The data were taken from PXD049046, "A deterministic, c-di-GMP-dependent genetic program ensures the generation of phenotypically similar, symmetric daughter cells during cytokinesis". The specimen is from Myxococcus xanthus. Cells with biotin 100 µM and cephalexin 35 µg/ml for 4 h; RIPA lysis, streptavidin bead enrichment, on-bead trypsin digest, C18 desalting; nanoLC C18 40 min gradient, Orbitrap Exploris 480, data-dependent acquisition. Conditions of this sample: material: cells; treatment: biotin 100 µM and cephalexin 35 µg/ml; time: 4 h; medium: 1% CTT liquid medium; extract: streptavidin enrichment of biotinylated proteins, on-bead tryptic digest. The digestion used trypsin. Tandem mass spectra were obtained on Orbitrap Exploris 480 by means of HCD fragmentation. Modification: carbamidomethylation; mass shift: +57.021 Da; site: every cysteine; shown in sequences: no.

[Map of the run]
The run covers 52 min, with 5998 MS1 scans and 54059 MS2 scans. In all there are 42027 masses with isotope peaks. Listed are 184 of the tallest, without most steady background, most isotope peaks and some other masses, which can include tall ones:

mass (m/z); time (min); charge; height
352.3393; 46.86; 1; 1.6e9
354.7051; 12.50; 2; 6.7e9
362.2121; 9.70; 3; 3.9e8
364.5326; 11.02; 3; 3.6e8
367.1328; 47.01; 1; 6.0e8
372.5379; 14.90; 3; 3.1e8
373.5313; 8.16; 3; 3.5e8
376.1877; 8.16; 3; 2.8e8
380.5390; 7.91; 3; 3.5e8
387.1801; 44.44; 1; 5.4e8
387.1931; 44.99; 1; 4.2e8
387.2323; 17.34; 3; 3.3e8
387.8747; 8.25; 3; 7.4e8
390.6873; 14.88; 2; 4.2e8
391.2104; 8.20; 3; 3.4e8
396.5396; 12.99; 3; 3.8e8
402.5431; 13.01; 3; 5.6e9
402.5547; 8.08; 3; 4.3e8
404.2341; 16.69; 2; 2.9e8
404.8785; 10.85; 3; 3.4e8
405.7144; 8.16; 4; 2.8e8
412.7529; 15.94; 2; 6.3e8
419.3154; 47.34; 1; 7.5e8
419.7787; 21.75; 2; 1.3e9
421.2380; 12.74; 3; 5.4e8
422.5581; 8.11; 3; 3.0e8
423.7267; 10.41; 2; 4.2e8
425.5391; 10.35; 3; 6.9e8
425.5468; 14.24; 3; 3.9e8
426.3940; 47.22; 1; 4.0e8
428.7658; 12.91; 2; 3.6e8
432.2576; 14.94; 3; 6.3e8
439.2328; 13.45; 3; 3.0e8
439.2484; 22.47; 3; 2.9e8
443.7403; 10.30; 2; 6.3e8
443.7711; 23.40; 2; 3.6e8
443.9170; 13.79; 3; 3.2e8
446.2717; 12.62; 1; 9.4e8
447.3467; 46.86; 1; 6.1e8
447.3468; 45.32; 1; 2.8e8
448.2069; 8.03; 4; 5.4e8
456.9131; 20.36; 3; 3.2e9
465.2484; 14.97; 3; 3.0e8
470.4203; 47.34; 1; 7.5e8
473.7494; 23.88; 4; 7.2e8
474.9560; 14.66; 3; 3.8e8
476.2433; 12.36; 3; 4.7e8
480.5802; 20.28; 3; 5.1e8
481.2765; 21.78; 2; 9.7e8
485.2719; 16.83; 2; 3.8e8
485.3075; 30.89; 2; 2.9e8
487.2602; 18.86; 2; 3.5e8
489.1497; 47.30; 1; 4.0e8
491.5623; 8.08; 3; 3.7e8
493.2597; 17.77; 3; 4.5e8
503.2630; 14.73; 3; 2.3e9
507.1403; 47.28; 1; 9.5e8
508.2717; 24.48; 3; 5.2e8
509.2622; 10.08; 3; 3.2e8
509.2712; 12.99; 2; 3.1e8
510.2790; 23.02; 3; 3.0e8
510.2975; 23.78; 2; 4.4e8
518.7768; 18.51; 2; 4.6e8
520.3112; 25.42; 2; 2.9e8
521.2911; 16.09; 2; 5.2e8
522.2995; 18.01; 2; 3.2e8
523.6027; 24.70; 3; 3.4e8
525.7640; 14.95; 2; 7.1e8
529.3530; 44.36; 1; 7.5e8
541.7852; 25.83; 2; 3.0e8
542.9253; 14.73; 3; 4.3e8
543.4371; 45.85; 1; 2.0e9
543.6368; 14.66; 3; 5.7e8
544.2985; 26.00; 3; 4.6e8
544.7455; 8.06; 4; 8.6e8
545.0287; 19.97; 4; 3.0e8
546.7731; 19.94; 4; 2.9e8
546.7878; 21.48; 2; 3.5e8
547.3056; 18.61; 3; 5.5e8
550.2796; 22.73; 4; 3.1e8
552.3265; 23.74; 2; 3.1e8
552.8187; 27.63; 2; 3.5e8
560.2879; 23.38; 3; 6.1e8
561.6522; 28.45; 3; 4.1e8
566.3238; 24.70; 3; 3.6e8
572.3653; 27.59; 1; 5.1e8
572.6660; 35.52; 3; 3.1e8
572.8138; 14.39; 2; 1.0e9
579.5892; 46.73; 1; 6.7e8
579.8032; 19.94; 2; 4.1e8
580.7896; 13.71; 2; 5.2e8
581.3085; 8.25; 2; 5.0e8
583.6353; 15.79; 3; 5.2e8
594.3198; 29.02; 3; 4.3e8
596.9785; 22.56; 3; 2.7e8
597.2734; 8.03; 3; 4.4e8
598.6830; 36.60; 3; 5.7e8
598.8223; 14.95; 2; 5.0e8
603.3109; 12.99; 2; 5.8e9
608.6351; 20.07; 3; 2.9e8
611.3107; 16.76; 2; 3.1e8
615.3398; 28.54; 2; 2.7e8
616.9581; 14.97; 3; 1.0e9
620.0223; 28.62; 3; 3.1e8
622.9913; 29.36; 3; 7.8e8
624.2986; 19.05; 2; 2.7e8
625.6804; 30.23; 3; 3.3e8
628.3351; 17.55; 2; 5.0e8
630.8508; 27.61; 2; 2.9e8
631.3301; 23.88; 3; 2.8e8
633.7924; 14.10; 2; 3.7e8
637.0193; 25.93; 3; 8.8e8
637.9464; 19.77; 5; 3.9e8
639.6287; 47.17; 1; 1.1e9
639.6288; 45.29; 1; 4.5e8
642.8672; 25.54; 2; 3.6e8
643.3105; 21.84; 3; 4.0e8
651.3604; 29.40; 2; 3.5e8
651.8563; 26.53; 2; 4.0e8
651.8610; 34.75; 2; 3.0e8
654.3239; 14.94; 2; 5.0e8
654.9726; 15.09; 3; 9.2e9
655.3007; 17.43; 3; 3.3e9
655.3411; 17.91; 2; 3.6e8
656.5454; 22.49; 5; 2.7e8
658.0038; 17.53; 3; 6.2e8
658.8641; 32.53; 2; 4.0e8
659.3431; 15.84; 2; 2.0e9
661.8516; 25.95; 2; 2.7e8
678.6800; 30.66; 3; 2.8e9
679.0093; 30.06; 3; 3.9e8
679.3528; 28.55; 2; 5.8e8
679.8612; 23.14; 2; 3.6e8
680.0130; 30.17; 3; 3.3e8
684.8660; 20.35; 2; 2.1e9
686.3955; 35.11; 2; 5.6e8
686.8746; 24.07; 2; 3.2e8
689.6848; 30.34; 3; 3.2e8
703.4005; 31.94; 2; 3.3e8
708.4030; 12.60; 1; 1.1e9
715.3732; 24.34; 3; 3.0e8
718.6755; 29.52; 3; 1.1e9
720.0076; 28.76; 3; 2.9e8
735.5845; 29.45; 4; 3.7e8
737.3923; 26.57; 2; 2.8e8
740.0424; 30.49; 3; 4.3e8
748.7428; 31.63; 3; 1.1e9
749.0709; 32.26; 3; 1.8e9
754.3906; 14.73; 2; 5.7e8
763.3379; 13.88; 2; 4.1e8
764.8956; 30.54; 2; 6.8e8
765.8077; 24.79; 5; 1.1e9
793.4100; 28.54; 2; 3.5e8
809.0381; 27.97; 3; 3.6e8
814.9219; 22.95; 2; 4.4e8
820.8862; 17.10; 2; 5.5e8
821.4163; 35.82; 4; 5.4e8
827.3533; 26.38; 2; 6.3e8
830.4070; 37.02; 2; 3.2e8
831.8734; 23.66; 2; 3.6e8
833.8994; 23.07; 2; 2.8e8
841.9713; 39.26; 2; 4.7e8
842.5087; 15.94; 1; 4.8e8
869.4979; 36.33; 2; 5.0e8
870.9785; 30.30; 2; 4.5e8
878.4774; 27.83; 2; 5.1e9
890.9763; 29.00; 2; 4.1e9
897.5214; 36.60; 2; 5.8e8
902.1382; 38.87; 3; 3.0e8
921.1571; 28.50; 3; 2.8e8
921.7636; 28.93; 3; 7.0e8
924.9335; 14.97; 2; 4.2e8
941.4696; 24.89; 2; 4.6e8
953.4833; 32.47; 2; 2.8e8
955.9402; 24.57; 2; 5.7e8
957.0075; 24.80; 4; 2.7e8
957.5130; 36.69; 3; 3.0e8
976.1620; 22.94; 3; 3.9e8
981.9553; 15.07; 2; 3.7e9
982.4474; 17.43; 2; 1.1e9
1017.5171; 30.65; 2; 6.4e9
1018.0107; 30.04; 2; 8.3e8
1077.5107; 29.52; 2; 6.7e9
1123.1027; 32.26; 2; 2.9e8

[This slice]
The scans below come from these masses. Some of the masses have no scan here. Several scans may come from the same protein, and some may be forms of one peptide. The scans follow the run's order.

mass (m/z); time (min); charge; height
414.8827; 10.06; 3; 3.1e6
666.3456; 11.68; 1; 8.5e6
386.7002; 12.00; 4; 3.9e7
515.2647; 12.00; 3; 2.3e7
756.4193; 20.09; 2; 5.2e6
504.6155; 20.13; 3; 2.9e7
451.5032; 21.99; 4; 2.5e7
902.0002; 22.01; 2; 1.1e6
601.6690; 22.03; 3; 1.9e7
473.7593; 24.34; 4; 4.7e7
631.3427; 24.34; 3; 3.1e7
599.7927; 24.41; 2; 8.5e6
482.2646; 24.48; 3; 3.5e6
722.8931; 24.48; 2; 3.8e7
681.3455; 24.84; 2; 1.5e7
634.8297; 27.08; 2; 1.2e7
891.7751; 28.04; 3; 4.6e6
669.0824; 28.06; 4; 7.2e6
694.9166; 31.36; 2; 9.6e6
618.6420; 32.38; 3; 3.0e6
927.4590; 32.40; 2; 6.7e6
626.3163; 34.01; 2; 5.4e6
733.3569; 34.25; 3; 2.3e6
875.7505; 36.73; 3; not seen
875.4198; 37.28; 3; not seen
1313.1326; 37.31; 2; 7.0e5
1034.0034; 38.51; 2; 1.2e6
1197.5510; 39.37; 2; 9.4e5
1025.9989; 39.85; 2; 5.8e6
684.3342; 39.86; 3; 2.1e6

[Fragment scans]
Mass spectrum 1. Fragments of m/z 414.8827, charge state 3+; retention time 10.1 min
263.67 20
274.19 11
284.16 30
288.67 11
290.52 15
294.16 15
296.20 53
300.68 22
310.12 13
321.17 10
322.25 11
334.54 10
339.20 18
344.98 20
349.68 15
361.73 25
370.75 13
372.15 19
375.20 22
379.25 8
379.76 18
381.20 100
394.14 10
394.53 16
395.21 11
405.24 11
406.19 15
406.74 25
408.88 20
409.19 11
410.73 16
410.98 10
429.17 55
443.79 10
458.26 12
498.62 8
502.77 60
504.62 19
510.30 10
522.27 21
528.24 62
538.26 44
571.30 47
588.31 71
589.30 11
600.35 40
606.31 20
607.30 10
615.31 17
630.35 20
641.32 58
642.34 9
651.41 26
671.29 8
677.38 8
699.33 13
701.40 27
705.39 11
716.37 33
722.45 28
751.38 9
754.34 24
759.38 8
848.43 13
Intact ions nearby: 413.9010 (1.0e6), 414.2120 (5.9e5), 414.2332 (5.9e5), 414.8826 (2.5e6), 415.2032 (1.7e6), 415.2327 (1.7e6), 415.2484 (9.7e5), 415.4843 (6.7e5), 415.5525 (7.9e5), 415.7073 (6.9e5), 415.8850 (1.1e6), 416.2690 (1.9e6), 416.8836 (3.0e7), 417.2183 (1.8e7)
ID: THRPGGVYEAR, 0.99
Interpreted peaks: 381.20: y10+++ | 588.31: b6-H2O | 502.77: y9++ | 571.30: y10++ | 538.26: y4 | 375.20: y3 | 408.88: precursor-H2O+++ | 606.31: b6 | 848.43: y8 | 705.39: b7 | 395.21: b3 | 751.38: y7 | 677.38: a7

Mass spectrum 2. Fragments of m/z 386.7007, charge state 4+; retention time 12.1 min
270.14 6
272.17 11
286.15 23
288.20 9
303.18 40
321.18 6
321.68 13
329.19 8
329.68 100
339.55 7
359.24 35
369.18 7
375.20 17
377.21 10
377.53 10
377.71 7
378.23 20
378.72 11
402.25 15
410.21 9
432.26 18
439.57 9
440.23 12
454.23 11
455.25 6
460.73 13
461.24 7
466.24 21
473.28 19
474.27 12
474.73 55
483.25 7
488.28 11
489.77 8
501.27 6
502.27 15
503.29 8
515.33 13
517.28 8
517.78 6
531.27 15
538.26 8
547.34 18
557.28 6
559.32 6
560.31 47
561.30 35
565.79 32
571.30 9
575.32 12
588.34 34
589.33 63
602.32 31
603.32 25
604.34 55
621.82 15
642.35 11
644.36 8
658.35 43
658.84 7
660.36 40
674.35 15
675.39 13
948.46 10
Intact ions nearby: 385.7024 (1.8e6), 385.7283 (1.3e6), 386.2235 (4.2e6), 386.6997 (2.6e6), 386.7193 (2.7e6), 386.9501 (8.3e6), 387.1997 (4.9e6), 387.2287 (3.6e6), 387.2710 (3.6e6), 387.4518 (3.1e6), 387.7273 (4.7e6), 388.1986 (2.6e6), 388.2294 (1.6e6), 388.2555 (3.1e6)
Against scan 1, the neutral mass is about 301.15 Da heavier. Shared peaks include scan 1's y3, y4 and y10++.
ID: VAMTHRPGGVYEAR, 0.90
Interpreted peaks: 375.20: y3 | 621.82: y11++ | 454.23: b9++ | 571.30: y10++ | 538.26: y4

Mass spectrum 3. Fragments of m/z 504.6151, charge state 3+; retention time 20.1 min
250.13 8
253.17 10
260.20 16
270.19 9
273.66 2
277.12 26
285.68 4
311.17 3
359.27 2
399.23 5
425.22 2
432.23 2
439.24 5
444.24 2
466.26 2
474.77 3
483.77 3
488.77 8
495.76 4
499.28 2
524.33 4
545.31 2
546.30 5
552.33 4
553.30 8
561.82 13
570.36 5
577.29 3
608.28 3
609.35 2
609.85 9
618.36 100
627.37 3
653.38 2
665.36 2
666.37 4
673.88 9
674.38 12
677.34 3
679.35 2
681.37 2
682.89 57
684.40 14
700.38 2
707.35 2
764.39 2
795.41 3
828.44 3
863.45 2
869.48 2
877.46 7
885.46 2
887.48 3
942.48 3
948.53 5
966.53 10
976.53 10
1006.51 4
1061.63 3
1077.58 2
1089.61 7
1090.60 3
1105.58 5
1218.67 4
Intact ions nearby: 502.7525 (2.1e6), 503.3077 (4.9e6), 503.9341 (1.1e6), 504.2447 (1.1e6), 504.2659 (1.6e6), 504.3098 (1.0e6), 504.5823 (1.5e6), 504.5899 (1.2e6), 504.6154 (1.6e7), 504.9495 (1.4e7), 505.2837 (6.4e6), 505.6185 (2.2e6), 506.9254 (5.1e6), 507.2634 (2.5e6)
ID: FEIRPGQGGPNVLK, 0.99
Interpreted peaks: 618.36: y12++ | 682.89: y13++ | 277.12: b2 | 260.20: y2 | 684.40: y7 | 561.82: y11++ | 674.38: y13-NH3++ | 966.53: y10 | 609.85: y12-NH3++ | 673.88: y13-H2O++ | 270.19: IR internal | 399.23: EIR internal | 546.30: b4 | 570.36: y5 | 285.68: y5++ | 483.77: y10++ | 311.17: PNV internal | 942.48: b9 | 828.44: b7 | 577.29: b11++ | 359.27: y3 | 273.66: b4++ | 700.38: b6 | 885.46: b8 | 869.48: y9

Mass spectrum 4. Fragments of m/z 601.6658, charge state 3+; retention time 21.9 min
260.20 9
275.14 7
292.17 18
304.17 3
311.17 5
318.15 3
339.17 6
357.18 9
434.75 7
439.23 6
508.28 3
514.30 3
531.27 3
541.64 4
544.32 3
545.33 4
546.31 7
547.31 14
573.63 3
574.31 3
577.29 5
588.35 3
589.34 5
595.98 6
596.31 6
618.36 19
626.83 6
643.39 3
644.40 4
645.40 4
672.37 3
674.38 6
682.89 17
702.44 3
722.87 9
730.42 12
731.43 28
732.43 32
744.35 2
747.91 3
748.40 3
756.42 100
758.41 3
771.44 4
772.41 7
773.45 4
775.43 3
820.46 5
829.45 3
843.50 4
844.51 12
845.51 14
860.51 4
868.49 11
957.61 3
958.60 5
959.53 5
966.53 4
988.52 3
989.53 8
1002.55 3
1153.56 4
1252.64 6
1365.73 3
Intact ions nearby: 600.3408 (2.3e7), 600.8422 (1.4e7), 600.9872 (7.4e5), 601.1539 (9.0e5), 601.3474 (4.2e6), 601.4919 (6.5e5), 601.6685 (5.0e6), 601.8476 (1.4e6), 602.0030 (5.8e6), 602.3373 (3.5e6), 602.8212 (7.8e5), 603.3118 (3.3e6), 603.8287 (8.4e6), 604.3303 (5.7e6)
Against scan 3, the neutral mass is about 291.15 Da heavier. Shared peaks include scan 3's y2, y10, y12++ and y13++. Shifted by that mass, divided by the ion's charge: scan 3's b11++ to 722.87 (b13++ here).
ID: YKFEIRPGQGGPNVLK, 0.90
Interpreted peaks: 756.42: y14++ | 618.36: y12++ | 292.17: b2 | 682.89: y13++ | 547.31: y15+++ | 260.20: y2 | 722.87: b13++ | 772.41: b14++ | 275.14: b2-NH3 | 439.23: b3 | 674.38: y13-NH3++ | 820.46: y15++ | 311.17: PNV internal | 966.53: y10 | 747.91: y14-NH3++
Apparently also in the isolation window: ENLISVQQLR, 2+, precursor 600.34. Ions: 357.18: b3 | 544.32: y4 | 643.39: y5 | 730.42: y6 | 843.50: y7

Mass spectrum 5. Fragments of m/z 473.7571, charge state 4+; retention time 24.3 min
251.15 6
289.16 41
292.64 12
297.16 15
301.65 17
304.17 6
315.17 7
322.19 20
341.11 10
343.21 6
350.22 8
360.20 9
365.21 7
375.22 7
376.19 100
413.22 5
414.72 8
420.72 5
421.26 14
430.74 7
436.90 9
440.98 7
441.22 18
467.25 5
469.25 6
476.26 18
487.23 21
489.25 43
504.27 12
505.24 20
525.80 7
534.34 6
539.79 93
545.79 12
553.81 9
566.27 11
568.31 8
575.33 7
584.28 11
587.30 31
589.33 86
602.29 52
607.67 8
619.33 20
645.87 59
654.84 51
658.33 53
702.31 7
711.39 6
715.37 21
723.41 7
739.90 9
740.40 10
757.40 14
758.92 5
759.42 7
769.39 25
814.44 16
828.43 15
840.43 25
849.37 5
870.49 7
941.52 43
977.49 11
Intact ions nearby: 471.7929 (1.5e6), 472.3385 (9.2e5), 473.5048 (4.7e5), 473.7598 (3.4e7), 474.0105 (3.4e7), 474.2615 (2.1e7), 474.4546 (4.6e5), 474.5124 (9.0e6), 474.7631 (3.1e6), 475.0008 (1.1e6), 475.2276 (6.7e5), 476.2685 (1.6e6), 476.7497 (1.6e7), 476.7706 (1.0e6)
ID: AFRPDAVAIHVLPESGGR, 0.99
Interpreted peaks: 376.19: y4 | 539.79: b10++ | 589.33: b11++ | 645.87: b12++ | 658.33: b6 | 602.29: y6 | 941.52: b9 | 289.16: y3 | 587.30: b5 | 487.23: y5-H2O | 715.37: y7 | 322.19: AIH internal | 505.24: y5 | 476.26: y9++ | 301.65: y6++ | 814.44: y8 | 828.43: b8 | 421.26: VAIH internal | 757.40: b7 | 292.64: y6-H2O++ | 584.28: y6-H2O | 360.20: b10+++ | 607.67: y17+++ | 350.22: IHV internal | 568.31: y11++ | 414.72: b8++ | 375.22: b3 | 759.42: y15++ | 251.15: IH internal | 469.25: precursor-H2O++++ | 758.92: b14++ | 467.25: y9-H2O++
Apparently also in the isolation window: LQGDGLAFIHAGGTLHER, 4+, precursor 473.75. Ions: 441.22: y3 | 769.39: y7 | 840.43: y8 | 977.49: y9

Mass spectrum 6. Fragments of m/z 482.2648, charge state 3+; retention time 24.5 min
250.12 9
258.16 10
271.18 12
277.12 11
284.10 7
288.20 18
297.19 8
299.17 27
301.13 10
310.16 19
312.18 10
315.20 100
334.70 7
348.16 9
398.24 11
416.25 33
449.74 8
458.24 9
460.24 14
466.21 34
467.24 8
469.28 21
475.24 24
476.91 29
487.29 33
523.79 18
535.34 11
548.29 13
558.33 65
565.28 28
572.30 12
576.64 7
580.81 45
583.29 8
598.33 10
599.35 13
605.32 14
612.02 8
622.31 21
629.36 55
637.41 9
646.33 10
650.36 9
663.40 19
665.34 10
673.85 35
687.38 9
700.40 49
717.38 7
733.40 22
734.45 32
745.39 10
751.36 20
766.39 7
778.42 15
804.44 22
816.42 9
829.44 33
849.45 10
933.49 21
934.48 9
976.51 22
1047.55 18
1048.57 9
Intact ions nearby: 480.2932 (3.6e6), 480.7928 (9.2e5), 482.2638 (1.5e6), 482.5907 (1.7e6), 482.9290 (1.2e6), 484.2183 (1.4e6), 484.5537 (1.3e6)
ID: GIGAVAFEAAAATPAK, 0.99
Interpreted peaks: 315.20: y3 | 558.33: y6 | 629.36: y7 | 700.40: y8 | 829.44: y9 | 416.25: y4 | 487.29: y5 | 299.17: b4 | 976.51: y10 | 469.28: b6 | 1047.55: y11 | 271.18: a4 | 398.24: b5 | 277.12: FE internal | 598.33: b7-H2O | 745.39: b8 | 348.16: AFE internal | 816.42: b9 | 297.19: y3-H2O

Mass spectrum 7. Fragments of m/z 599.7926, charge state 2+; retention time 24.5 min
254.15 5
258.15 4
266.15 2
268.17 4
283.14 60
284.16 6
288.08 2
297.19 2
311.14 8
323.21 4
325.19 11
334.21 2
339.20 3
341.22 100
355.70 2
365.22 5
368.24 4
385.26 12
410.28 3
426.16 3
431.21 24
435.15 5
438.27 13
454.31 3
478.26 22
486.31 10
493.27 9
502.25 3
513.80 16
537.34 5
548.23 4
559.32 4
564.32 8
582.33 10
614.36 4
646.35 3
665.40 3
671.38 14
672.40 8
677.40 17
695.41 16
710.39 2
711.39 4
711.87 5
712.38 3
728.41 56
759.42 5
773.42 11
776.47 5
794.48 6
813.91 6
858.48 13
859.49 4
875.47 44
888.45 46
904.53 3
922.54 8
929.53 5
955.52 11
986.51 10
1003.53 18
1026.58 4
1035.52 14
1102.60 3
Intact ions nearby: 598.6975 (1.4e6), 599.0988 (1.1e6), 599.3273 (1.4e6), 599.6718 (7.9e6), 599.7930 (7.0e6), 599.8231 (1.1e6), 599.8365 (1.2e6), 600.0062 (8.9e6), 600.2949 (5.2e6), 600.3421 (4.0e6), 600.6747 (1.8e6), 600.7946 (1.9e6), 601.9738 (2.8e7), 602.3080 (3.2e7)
ID: YFDGDFLPPK, 0.99
Interpreted peaks: 341.22: y3 | 283.14: a2 | 888.45: y8 | 1035.52: y9 | 773.42: y7 | 311.14: b2 | 435.15: FDGD internal | 323.21: y3-H2O | 426.16: b3 | 454.31: y4 | 288.08: DGD internal
Apparently also in the isolation window: EKPVGAIVQFGGQTPLR, 3+, precursor 599.67. Ions: 258.15: b2 | 385.26: y3 | 486.31: y4 | 582.33: b6 | 614.36: y5 | 671.38: y6 | 695.41: b7 | 728.41: y7 | 794.48: b8 | 875.47: y8 | 922.54: b9 | 1003.53: y9 | 1102.60: y10

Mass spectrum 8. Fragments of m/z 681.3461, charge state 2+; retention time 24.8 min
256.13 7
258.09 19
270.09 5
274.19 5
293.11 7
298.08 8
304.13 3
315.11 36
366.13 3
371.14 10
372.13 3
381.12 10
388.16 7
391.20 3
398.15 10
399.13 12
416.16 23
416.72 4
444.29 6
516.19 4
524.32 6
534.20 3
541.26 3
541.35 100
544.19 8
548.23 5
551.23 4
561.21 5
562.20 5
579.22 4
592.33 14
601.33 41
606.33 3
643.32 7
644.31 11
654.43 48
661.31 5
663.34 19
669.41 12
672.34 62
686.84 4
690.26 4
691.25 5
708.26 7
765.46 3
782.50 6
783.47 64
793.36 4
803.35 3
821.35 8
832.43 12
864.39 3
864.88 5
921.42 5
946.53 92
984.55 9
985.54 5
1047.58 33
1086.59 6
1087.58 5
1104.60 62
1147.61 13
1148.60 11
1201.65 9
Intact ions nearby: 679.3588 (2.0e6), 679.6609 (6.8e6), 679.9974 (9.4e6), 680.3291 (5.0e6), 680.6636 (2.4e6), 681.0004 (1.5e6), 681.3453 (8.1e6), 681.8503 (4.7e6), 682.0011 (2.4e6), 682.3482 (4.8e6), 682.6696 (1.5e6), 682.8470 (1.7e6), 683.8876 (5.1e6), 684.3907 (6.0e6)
ID: CPGTYELPGLVR, 0.99
Interpreted peaks: 541.35: y5 | 946.53: y8 | 783.47: y7 | 1104.60: y10 | 672.34: precursor-H2O++ | 654.43: y6 | 601.33: y11++ | 315.11: b3 | 1047.58: y9 | 416.16: b4 | 258.09: b2 | 592.33: y11-H2O++ | 398.15: b4-H2O | 1201.65: y11 | 821.35: b7 | 256.13: PGT internal | 388.16: a4 | 708.26: b6 | 293.11: YE internal | 1086.59: y10-H2O | 444.29: y4 | 524.32: y5-NH3 | 274.19: y2 | 548.23: PGTYE internal | 1087.58: y10-NH3 | 579.22: b5 | 690.26: b6-H2O | 551.23: a5 | 793.36: a7 | 765.46: y7-H2O | 803.35: b7-H2O

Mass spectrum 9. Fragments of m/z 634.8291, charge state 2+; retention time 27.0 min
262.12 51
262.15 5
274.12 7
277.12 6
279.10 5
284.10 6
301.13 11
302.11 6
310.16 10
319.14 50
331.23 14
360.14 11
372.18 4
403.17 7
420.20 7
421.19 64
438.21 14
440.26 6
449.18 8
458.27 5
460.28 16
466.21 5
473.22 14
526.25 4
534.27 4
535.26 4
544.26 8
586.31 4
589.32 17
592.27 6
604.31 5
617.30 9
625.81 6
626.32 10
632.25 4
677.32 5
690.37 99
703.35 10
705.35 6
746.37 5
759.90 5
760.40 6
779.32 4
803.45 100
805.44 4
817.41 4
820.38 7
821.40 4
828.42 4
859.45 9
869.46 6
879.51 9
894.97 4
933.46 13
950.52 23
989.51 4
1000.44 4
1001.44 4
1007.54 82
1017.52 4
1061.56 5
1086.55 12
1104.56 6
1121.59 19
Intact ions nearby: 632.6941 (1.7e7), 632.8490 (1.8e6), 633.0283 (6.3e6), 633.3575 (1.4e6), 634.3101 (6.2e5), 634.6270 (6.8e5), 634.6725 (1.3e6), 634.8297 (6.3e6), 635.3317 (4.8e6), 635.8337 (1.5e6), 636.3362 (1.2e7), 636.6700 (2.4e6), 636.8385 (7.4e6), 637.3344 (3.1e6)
ID: FNGFITEELAK, 0.99
Interpreted peaks: 803.45: y7 | 690.37: y6 | 1007.54: y9 | 262.12: b2 | 319.14: b3 | 950.52: y8 | 1121.59: y10 | 589.32: y5 | 460.28: y4 | 331.23: y3 | 438.21: a4 | 473.22: ITEE internal | 360.14: TEE internal | 301.13: b3-H2O | 449.18: b4-NH3 | 302.11: b3-NH3 | 466.21: b4 | 372.18: EEL internal

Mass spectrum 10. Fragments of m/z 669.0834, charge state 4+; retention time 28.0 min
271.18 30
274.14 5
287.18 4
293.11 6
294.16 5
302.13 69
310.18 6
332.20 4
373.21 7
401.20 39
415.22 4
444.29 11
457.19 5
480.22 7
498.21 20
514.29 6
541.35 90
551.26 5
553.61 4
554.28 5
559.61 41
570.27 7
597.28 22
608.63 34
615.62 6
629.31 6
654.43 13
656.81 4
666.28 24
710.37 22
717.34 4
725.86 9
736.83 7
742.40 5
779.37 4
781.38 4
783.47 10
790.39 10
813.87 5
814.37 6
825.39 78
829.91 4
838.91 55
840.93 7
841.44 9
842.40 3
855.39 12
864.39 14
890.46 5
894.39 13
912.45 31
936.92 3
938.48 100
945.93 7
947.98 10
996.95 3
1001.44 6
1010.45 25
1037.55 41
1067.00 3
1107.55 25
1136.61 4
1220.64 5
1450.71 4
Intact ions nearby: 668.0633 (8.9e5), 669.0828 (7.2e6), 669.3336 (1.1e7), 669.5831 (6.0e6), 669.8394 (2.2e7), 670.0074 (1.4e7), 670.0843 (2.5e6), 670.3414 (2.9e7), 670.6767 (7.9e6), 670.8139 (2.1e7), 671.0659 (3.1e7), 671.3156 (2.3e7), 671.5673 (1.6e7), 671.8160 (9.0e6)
Relative to scan 8, the neutral mass is about 1311.63 Da heavier. The peaks in common include that scan's y4, y5, y6 and y7.
ID: HGVADADIDVYRCPGTYELPGLVR, 0.99
Interpreted peaks: 541.35: y5 | 271.18: y5++ | 1010.45: b18++ | 666.28: b7 | 864.39: b16++ | 894.39: b9 | 654.43: y6 | 855.39: b16-H2O++ | 444.29: y4 | 783.47: y7 | 947.98: y16++ | 841.44: y14++ isotope | 840.93: y14++ | 736.83: b13++ | 945.93: b17++ | 480.22: b5 | 814.37: b15++ isotope | 1001.44: b18-H2O++ | 813.87: b15++ | 890.46: y15++ | 294.16: b3 | 551.26: b6 | 656.81: b12++ | 779.37: b8 | 936.92: b17-H2O++
Apparently also in the isolation window: SDVVIDLVCYR, 2+, precursor 669.84. Ions: 302.13: b3 | 401.20: b4 | 498.21: y3 | 514.29: b5 | 597.28: y4 | 629.31: b6 | 710.37: y5 | 742.40: b7 | 825.39: y6 | 938.48: y7 | 1037.55: y8 | 1136.61: y9

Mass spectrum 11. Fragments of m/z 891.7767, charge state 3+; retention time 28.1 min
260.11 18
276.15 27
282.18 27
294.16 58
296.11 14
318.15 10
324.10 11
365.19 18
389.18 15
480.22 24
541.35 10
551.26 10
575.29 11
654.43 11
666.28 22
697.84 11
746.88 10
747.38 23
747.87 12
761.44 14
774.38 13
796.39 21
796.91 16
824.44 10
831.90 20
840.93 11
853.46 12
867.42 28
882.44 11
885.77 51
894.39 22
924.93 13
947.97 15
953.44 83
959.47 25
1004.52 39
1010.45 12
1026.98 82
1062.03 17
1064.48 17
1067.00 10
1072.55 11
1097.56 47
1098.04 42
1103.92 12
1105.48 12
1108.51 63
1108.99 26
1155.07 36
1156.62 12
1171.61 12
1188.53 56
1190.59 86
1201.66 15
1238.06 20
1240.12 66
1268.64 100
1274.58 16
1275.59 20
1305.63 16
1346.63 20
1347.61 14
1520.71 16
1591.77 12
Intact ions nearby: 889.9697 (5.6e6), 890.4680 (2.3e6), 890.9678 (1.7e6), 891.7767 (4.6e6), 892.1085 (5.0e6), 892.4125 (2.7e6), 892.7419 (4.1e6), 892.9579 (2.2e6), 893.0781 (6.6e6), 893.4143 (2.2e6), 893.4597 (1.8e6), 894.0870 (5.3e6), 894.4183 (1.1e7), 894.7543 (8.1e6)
The same neutral mass as scan 10, at another charge and at about the same time. Recurring here: that scan's b6, b7, b9, b18++, y5, y6, y14++ and y16++.
ID: HGVADADIDVYRCPGTYELPGLVR, 0.99
Interpreted peaks: 1268.64: y23++ | 1190.59: y21++ | 1240.12: y22++ | 294.16: b3 | 885.77: precursor-H2O+++ | 1097.56: y19++ | 1004.52: y17++ | 1155.07: y20++ | 276.15: b3-H2O | 480.22: b5 | 666.28: b7 | 894.39: b9 | 365.19: b4 | 1062.03: y18++ | 1201.66: y11 | 947.97: y16++ | 1010.45: b18++ | 840.93: y14++ | 654.43: y6 | 551.26: b6 | 541.35: y5 | 1067.00: b19++

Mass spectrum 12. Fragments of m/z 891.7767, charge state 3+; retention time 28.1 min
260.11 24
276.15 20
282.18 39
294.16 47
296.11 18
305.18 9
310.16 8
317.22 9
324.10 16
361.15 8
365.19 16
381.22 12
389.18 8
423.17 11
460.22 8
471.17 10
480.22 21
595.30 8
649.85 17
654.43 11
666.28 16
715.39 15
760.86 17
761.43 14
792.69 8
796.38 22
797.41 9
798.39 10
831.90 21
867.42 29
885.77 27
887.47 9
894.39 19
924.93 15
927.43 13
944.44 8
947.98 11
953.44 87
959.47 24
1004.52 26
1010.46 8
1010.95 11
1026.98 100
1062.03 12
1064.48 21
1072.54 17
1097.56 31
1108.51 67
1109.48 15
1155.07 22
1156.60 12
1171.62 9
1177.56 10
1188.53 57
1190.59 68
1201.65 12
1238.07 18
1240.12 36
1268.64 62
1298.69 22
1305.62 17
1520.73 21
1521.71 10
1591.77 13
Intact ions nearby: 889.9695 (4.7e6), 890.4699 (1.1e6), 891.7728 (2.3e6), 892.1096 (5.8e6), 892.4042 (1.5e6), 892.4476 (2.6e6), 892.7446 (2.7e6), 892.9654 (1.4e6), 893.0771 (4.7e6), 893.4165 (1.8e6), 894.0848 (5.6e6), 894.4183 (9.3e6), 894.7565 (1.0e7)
The same precursor as scan 11 and at about the same time. Shared peaks include scan 11's y16++, y17++, y18++, y19++, y20++, y21++, y22++ and y23++.
ID: HGVADADIDVYRCPGTYELPGLVR, 0.90
Interpreted peaks: 1190.59: y21++ | 1268.64: y23++ | 294.16: b3 | 1240.12: y22++ | 1097.56: y19++ | 885.77: precursor-H2O+++ | 1004.52: y17++ | 1155.07: y20++ | 480.22: b5 | 276.15: b3-H2O | 894.39: b9 | 365.19: b4 | 666.28: b7 | 1201.65: y11 | 1062.03: y18++ | 654.43: y6 | 1010.95: b18++ isotope | 947.98: y16++ | 1010.46: b18++
Apparently also in the isolation window: VTVCYFGDAAASQGALHETFNMASK, 3+, precursor 892.41. Ions: 305.18: y3 | 460.22: b4 | 927.43: y8 | 1064.48: y9 | 1177.56: y10 | 1520.73: y14 | 1591.77: y15

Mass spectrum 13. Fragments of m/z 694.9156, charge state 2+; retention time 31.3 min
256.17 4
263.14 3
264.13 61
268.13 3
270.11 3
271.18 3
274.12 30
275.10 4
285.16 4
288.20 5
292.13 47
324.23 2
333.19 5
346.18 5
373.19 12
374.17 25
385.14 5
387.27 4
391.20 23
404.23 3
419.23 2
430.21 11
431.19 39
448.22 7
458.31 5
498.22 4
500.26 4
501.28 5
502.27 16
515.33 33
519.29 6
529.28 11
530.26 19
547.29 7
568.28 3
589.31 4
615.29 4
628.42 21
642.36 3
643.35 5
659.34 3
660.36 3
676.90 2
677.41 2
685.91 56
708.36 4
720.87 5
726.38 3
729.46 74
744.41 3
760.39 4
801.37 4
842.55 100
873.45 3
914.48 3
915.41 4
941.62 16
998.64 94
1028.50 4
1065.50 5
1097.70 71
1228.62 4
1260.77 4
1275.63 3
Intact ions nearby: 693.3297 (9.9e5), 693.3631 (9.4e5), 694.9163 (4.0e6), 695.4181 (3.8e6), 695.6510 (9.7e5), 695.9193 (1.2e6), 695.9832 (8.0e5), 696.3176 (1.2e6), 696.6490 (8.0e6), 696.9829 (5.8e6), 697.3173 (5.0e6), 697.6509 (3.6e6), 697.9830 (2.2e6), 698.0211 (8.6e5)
ID: QYVGVITLGAVIR, 0.99
Interpreted peaks: 842.55: y8 | 998.64: y10 | 729.46: y7 | 1097.70: y11 | 264.13: a2 | 685.91: precursor-H2O++ | 292.13: b2 | 431.19: b4-NH3 | 515.33: y5 | 274.12: b2-H2O | 374.17: b3-NH3 | 391.20: b3 | 628.42: y6 | 530.26: b5-NH3 | 941.62: y9 | 373.19: b3-H2O | 529.28: b5-H2O | 430.21: b4-H2O | 448.22: b4 | 547.29: b5 | 519.29: a5 | 643.35: b6-NH3 | 458.31: y4 | 288.20: y2 | 275.10: b2-NH3 | 1260.77: y12 | 256.17: VGV internal | 387.27: y3 | 642.36: b6-H2O | 263.14: YV internal | 271.18: y2-NH3 | 419.23: YVGV internal

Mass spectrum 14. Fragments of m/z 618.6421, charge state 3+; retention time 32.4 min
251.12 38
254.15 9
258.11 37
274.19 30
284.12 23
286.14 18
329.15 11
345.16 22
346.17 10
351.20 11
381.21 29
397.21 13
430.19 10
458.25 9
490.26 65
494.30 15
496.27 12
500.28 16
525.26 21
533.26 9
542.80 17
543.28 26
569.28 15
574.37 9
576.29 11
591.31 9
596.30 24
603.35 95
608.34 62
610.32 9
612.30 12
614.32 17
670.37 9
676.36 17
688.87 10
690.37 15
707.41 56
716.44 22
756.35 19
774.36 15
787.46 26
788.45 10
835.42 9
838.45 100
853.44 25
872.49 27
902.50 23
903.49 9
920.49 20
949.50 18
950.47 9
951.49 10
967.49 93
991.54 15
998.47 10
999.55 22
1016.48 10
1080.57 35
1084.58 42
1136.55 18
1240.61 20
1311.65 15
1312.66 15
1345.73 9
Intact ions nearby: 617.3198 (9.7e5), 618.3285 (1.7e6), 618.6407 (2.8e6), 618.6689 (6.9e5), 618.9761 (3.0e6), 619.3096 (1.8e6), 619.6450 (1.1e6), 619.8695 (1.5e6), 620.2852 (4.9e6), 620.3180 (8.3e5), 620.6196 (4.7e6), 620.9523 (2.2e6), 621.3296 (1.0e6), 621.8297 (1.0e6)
ID: GAEATLACIEMVNLYAK, 0.99
Interpreted peaks: 838.45: y7 | 967.49: y8 | 608.34: y5 | 707.41: y6 | 258.11: b3 | 1080.57: y9 | 381.21: y3 | 543.28: b6 | 596.30: b7-H2O | 345.16: LAC internal | 525.26: b6-H2O | 1240.61: y10 | 614.32: b7 | 1312.66: y11 isotope | 494.30: y4 | 1311.65: y11 | 612.30: y10-NH3++ | 329.15: b4 | 1016.48: b10 | 998.47: b10-H2O | 950.47: y8-NH3 | 591.31: y5-NH3 | 458.25: LACI internal

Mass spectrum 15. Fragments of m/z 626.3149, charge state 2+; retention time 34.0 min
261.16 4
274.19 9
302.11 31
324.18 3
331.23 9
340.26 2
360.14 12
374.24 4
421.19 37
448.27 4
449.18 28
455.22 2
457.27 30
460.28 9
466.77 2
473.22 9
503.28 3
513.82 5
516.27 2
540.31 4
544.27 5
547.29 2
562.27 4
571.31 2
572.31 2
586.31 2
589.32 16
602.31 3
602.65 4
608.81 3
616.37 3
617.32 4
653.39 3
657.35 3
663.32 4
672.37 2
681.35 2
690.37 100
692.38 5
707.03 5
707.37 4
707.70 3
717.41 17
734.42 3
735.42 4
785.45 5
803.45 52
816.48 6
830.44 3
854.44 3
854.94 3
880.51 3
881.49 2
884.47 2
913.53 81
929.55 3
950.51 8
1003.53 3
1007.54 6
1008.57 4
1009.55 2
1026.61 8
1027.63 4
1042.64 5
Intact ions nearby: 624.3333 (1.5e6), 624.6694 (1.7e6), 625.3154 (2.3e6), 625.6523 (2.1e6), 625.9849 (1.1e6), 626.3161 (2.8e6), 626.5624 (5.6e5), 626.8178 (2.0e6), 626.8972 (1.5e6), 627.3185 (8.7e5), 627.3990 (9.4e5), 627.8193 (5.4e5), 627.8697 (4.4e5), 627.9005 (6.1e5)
Compared with scan 9, the neutral mass is about 17.03 Da lighter. Shared peaks include that scan's y3, y4, y5, y6, y7, y8 and y9. Moved by the same mass: scan 9's b3 to 302.11, b4 to 449.18.
ID: FN(-nh3)GFITEELAK, 0.75; or none of these, 0.25
Interpreted peaks: 690.37: y6 | 803.45: y7 | 421.19: a4 | 302.11: b3 | 449.18: b4 | 589.32: y5 | 360.14: TEE internal | 331.23: y3 | 473.22: ITEE internal | 460.28: y4 | 950.51: y8 | 1007.54: y9 | 544.27: y10-NH3++ | 663.32: b6 | 261.16: FI internal | 562.27: b5 | 571.31: y5-H2O | 672.37: y6-H2O

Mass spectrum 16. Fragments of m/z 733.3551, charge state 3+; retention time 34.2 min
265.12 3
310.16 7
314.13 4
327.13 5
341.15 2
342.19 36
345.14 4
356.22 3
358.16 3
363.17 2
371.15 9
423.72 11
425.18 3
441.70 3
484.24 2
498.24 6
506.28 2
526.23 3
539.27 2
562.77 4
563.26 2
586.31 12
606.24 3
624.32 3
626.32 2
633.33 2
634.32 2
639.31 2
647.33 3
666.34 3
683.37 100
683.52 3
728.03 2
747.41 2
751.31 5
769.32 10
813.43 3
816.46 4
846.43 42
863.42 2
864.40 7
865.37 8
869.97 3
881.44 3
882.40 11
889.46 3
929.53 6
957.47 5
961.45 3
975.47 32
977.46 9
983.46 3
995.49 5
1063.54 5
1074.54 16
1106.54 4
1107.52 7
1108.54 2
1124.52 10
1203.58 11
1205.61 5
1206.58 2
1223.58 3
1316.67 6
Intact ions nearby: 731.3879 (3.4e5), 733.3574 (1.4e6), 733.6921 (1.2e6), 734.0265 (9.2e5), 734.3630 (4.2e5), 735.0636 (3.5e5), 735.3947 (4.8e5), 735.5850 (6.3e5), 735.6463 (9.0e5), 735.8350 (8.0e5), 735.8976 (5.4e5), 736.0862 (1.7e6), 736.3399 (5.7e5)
ID: DQTFNYLLEVEYPGK(bio)R, 0.90
Interpreted peaks: 683.37: y4 | 846.43: y5 | 342.19: y4++ | 975.47: y6 | 1074.54: y7 | 586.31: y3 | 1203.58: y8 | 882.40: b7 | 423.72: y5++ | 1124.52: b9 | 769.32: b6 | 977.46: b8-H2O | 865.37: b7-NH3 | 864.40: b7-H2O | 1316.67: y9 | 957.47: y6-H2O | 751.31: b6-H2O | 995.49: b8 | 327.13: b3-H2O | 345.14: b3 | 358.16: EVE internal | 526.23: TFNY internal | 1223.58: b10 | 356.22: LLE internal | 666.34: y4-NH3 | 1206.58: b10-NH3 | 363.17: TFN internal

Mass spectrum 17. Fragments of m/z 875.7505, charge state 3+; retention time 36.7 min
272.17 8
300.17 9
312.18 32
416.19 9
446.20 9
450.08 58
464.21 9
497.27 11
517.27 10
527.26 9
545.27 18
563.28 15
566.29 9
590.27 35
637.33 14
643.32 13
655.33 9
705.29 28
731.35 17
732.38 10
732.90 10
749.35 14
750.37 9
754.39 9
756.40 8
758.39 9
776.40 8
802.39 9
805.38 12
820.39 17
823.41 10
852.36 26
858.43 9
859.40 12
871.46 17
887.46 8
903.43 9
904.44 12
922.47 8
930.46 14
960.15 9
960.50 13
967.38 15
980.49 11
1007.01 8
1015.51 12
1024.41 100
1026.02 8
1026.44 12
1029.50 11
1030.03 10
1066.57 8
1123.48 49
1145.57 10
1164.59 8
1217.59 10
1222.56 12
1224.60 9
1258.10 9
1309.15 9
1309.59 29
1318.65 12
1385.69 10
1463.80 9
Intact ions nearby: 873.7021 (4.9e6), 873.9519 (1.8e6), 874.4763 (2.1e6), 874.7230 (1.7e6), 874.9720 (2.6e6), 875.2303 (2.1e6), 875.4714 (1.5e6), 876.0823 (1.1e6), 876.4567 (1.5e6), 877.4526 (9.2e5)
ID: GTSFAVWAPTAAGVSVVGDFN(deam)GWDGR, 0.99
Interpreted peaks: 1024.41: y9 | 1123.48: y10 | 590.27: y5 | 1309.59: y12 | 705.29: y6 | 852.36: y7 | 545.27: b6-H2O | 820.39: b8 | 731.35: b7-H2O | 563.28: b6 | 967.38: y8 | 749.35: b7 | 1222.56: y11 | 497.27: PTAAGV internal | 1217.59: b13 | 1385.69: b15-H2O | 464.21: b5 | 802.39: b8-H2O | 446.20: b5-H2O | 903.43: y18++

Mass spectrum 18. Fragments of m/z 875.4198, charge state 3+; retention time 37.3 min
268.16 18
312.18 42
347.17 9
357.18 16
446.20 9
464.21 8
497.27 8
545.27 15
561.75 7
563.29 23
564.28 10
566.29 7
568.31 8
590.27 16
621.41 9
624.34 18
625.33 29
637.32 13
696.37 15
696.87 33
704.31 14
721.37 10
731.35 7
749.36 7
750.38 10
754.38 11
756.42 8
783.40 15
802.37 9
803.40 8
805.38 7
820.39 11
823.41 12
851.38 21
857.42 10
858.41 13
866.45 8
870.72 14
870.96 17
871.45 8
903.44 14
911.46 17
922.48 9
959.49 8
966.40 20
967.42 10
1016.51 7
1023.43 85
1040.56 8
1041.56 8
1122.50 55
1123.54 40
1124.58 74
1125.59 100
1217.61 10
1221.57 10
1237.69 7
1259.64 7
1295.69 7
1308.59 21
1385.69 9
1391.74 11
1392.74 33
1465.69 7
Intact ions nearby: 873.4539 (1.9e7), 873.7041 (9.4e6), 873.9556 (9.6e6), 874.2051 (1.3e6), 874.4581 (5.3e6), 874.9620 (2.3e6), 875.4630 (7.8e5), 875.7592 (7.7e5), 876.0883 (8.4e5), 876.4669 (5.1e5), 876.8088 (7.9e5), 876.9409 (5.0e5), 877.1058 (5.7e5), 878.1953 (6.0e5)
Against scan 17, the neutral mass is about 0.99 Da lighter. The peaks in common include scan 17's b5, b6, b7, b8, b13 and y5. Moved by the same mass: scan 17's y6 to 704.31, y7 to 851.38, y8 to 966.40, y9 to 1023.43, y10 to 1122.50.
ID: GTSFAVWAPTAAGVSVVGDFNGWDGR, 0.99
Interpreted peaks: 1023.43: y9 | 1122.50: y10 | 563.29: b6 | 1308.59: y12 | 851.38: y7 | 966.40: y8 | 590.27: y5 | 545.27: b6-H2O | 704.31: y6 | 820.39: b8 | 1217.61: b13 | 1221.57: y11 | 347.17: y3 | 1385.69: b15-H2O | 446.20: b5-H2O | 802.37: b8-H2O | 464.21: b5 | 497.27: PTAAGV internal | 731.35: b7-H2O | 749.36: b7 | 561.75: y10++

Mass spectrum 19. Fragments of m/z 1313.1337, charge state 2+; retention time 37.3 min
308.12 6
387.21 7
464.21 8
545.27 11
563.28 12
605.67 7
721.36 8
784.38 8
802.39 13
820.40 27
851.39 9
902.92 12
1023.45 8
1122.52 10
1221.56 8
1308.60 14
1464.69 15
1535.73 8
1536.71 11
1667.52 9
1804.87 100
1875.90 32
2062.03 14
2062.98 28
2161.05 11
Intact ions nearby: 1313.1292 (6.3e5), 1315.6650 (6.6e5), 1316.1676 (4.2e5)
ID: GTSFAVWAPTAAGVSVVGDFNGWDGR at M+1, 0.90
Interpreted peaks: 1804.87: y18 | 1875.90: y19 | 820.40: b8 | 1464.69: y14 | 1308.60: y12 | 802.39: b8-H2O | 563.28: b6 | 902.92: y18++ | 2161.05: y21 | 545.27: b6-H2O | 1122.52: y10 | 851.39: y7 | 1221.56: y11 | 1535.73: y15 | 464.21: b5

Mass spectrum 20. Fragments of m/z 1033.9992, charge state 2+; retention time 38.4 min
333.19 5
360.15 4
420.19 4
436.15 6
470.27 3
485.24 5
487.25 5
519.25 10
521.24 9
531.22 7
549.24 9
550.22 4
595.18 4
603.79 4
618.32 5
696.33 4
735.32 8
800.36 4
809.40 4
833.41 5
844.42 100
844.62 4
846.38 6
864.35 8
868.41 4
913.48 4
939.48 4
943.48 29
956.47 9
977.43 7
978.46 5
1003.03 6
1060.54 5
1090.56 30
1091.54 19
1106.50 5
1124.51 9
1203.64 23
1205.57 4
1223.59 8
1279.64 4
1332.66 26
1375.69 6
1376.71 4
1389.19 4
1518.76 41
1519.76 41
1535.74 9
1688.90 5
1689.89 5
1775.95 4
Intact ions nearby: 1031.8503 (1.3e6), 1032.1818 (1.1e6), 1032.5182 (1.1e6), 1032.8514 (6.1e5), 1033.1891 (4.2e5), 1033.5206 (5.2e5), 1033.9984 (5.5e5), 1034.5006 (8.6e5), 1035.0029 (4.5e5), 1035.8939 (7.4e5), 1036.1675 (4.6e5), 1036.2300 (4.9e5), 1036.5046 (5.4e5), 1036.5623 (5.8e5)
ID: M(ox)GSSGIWELFVPEVGEGTR, 0.99
Interpreted peaks: 844.42: y8 | 1519.76: y13 isotope | 1518.76: y13 | 1090.56: y10 | 943.48: y9 | 1332.66: y12 | 1203.64: y11 | 519.25: y5 | 1124.51: b10 | 549.24: b6 | 521.24: a6 | 1223.59: b11 | 735.32: b7 | 864.35: b8 | 977.43: b9 | 531.22: b6-H2O | 436.15: b5 | 485.24: b6-CH4SO | 333.19: y3 | 618.32: y6 | 1106.50: b10-H2O | 800.36: b8-CH4SO | 1205.57: b11-H2O

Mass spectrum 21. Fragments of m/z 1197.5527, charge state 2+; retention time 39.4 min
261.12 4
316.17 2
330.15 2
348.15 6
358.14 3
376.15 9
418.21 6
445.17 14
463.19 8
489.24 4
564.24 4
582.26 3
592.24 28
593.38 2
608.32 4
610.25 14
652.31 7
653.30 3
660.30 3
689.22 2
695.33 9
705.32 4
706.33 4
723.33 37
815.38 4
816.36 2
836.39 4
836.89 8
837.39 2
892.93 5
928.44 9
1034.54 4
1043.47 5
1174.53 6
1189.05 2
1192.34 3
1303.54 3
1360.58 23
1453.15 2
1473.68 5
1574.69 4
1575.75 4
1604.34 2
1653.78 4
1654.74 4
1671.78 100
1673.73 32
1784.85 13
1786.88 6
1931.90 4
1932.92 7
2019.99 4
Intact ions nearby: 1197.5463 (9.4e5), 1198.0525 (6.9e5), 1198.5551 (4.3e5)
ID: DPYSFLPTLGEMDLYYAGEGR, 0.99
Interpreted peaks: 1671.78: y15 | 723.33: b6 | 592.24: b5-H2O | 1360.58: y12 | 445.17: b4-H2O | 610.25: b5 | 1784.85: y16 | 376.15: b3 | 928.44: y8 | 463.19: b4 | 836.89: y15++ isotope | 652.31: y6 | 1932.92: y17 isotope | 1174.53: y10 | 418.21: y4 | 348.15: a3 | 1473.68: y13 | 892.93: y16++ | 1043.47: y9 | 489.24: y5 | 705.32: b6-H2O | 836.39: y15++ | 1654.74: y15-NH3 | 1574.69: y14 | 1653.78: y15-H2O | 1034.54: b9 | 1931.90: y17 | 815.38: y7 | 261.12: PY internal | 358.14: b3-H2O | 1303.54: y11 | 1189.05: precursor-NH3++

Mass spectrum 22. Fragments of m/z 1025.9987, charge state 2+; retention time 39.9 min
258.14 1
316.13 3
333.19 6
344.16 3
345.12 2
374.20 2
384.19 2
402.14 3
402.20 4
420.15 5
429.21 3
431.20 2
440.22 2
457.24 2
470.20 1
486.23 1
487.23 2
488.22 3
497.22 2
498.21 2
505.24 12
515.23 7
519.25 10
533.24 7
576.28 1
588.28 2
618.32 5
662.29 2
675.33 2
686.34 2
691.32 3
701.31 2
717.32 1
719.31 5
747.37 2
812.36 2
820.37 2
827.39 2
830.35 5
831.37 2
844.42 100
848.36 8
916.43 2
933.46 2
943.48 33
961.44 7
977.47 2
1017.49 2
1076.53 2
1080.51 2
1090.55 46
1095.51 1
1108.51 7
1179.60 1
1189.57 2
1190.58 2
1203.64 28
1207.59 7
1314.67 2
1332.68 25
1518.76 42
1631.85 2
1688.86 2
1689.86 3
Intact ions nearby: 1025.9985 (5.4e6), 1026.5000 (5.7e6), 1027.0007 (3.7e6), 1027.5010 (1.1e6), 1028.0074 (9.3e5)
Compared with scan 20, this peptide measures about 16.00 Da lighter. Shared peaks include that scan's y5, y6, y8, y9, y10, y11, y12 and y13. Shifted by that mass: that scan's b5 to 420.15, b6 to 533.24, b7 to 719.31, b8 to 848.36, b9 to 961.44.
ID: MGSSGIWELFVPEVGEGTR, 0.99
Interpreted peaks: 844.42: y8 | 1090.55: y10 | 1518.76: y13 | 943.48: y9 | 1203.64: y11 | 1332.68: y12 | 505.24: a6 | 519.25: y5 | 848.36: b8 | 515.23: b6-H2O | 533.24: b6 | 1108.51: b10 | 961.44: b9 | 1207.59: b11 | 333.19: y3 | 830.35: b8-H2O | 618.32: y6 | 719.31: b7 | 420.15: b5 | 429.21: IWE internal | 691.32: a7 | 402.14: b5-H2O | 1689.86: y15 isotope | 316.13: WE internal | 1017.49: precursor-NH3++ | 827.39: y8-NH3 | 1688.86: y15 | 1190.58: b11-H2O isotope | 820.37: a8 | 1631.85: y14 | 701.31: b7-H2O | 1189.57: b11-H2O | 747.37: y7 | 1314.67: y12-H2O | 345.12: b4-H2O | 1080.51: a10 | 576.28: WELF internal | 486.23: GIWE internal | 258.14: SGI internal

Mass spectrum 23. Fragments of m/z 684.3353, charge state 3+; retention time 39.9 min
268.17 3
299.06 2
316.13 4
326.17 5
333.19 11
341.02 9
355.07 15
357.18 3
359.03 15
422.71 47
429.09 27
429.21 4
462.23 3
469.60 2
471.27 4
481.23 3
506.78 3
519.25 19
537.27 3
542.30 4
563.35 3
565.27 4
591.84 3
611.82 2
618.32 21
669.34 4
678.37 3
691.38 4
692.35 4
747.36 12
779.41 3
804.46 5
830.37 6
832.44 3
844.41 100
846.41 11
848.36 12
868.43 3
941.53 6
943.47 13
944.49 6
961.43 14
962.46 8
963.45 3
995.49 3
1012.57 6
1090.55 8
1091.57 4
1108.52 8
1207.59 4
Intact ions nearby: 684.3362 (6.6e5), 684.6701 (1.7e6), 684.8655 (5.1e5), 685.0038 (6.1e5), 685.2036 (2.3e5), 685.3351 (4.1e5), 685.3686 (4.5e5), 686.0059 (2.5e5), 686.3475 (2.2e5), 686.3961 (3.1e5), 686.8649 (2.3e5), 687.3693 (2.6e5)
Same neutral mass as scan 22, in a different charge state and at about the same time. Recurring here: scan 22's b11, y3, y5, y6, y7, y8, y9 and y10.
ID: MGSSGIWELFVPEVGEGTR, 0.99
Interpreted peaks: 844.41: y8 | 422.71: y8++ | 618.32: y6 | 519.25: y5 | 961.43: b9 | 943.47: y9 | 848.36: b8 | 747.36: y7 | 333.19: y3 | 1108.52: b10 | 1090.55: y10 | 830.37: b8-H2O | 326.17: VPE internal | 1207.59: b11 | 316.13: WE internal | 429.21: IWE internal | 462.23: y4 | 537.27: y10-NH3++
Apparently also in the isolation window: ADVAAHITGTVWK, 2+, precursor 684.87. Ions: 357.18: b4 | 565.27: b6 | 691.38: y6 | 804.46: y7

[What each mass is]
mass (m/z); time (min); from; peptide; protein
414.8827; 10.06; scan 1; THRPGGVYEAR; glgB
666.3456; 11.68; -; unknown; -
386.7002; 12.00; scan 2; VAMTHRPGGVYEAR; glgB
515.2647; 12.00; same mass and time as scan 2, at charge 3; VAMTHRPGGVYEAR; glgB
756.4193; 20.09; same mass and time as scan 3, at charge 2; FEIRPGQGGPNVLK; glgB
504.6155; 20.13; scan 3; FEIRPGQGGPNVLK; glgB
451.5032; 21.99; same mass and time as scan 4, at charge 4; YKFEIRPGQGGPNVLK; glgB
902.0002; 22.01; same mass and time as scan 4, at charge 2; YKFEIRPGQGGPNVLK; glgB
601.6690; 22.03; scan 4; YKFEIRPGQGGPNVLK; glgB
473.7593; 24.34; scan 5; AFRPDAVAIHVLPESGGR; glgB
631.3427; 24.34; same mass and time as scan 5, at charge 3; AFRPDAVAIHVLPESGGR; glgB
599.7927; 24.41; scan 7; YFDGDFLPPK; ribH
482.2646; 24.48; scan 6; GIGAVAFEAAAATPAK; ribH
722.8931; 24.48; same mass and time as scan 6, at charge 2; GIGAVAFEAAAATPAK; ribH
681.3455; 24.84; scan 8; CPGTYELPGLVR; ribH
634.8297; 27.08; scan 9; FNGFITEELAK; ribH
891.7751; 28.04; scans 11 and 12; HGVADADIDVYRCPGTYELPGLVR; ribH
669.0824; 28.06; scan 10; HGVADADIDVYRCPGTYELPGLVR; ribH
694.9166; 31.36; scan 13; QYVGVITLGAVIR; ribH
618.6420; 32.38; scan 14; GAEATLACIEMVNLYAK; ribH
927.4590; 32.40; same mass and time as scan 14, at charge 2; GAEATLACIEMVNLYAK; ribH
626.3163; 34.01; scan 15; FN(-nh3)GFITEELAK (uncertain); ribH, if the peptide is right
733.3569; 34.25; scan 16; DQTFNYLLEVEYPGK(bio)R; glgB
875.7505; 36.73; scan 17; GTSFAVWAPTAAGVSVVGDFN(deam)GWDGR; glgB
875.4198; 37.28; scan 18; GTSFAVWAPTAAGVSVVGDFNGWDGR; glgB
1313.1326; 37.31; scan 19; GTSFAVWAPTAAGVSVVGDFNGWDGR at M+1; glgB
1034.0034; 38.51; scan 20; M(ox)GSSGIWELFVPEVGEGTR; glgB
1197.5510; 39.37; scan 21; DPYSFLPTLGEMDLYYAGEGR; glgB
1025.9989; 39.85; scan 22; MGSSGIWELFVPEVGEGTR; glgB
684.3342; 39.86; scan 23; MGSSGIWELFVPEVGEGTR; glgB

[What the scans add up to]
- Scans 1, 2, 3, 4, 5, 16, 17, 18, 19, 20, 21, 22 and 23: 9 peptides of 1,4-alpha-glucan branching enzyme GlgB (glgB, Q1D654). These scans cover residues 42-73, 78-93, 99-119, 139-164 and 171-205 of its 734 residues.
- Scans 6, 7, 8, 9, 10, 11, 12, 13 and 14: 7 peptides of 6,7-dimethyl-8-ribityllumazine synthase (ribH, Q1D349). These scans cover residues 4-13, 23-33, 42-65, 72-84, 100-115 and 142-158 of its 167 residues. Scan 15 may belong here too.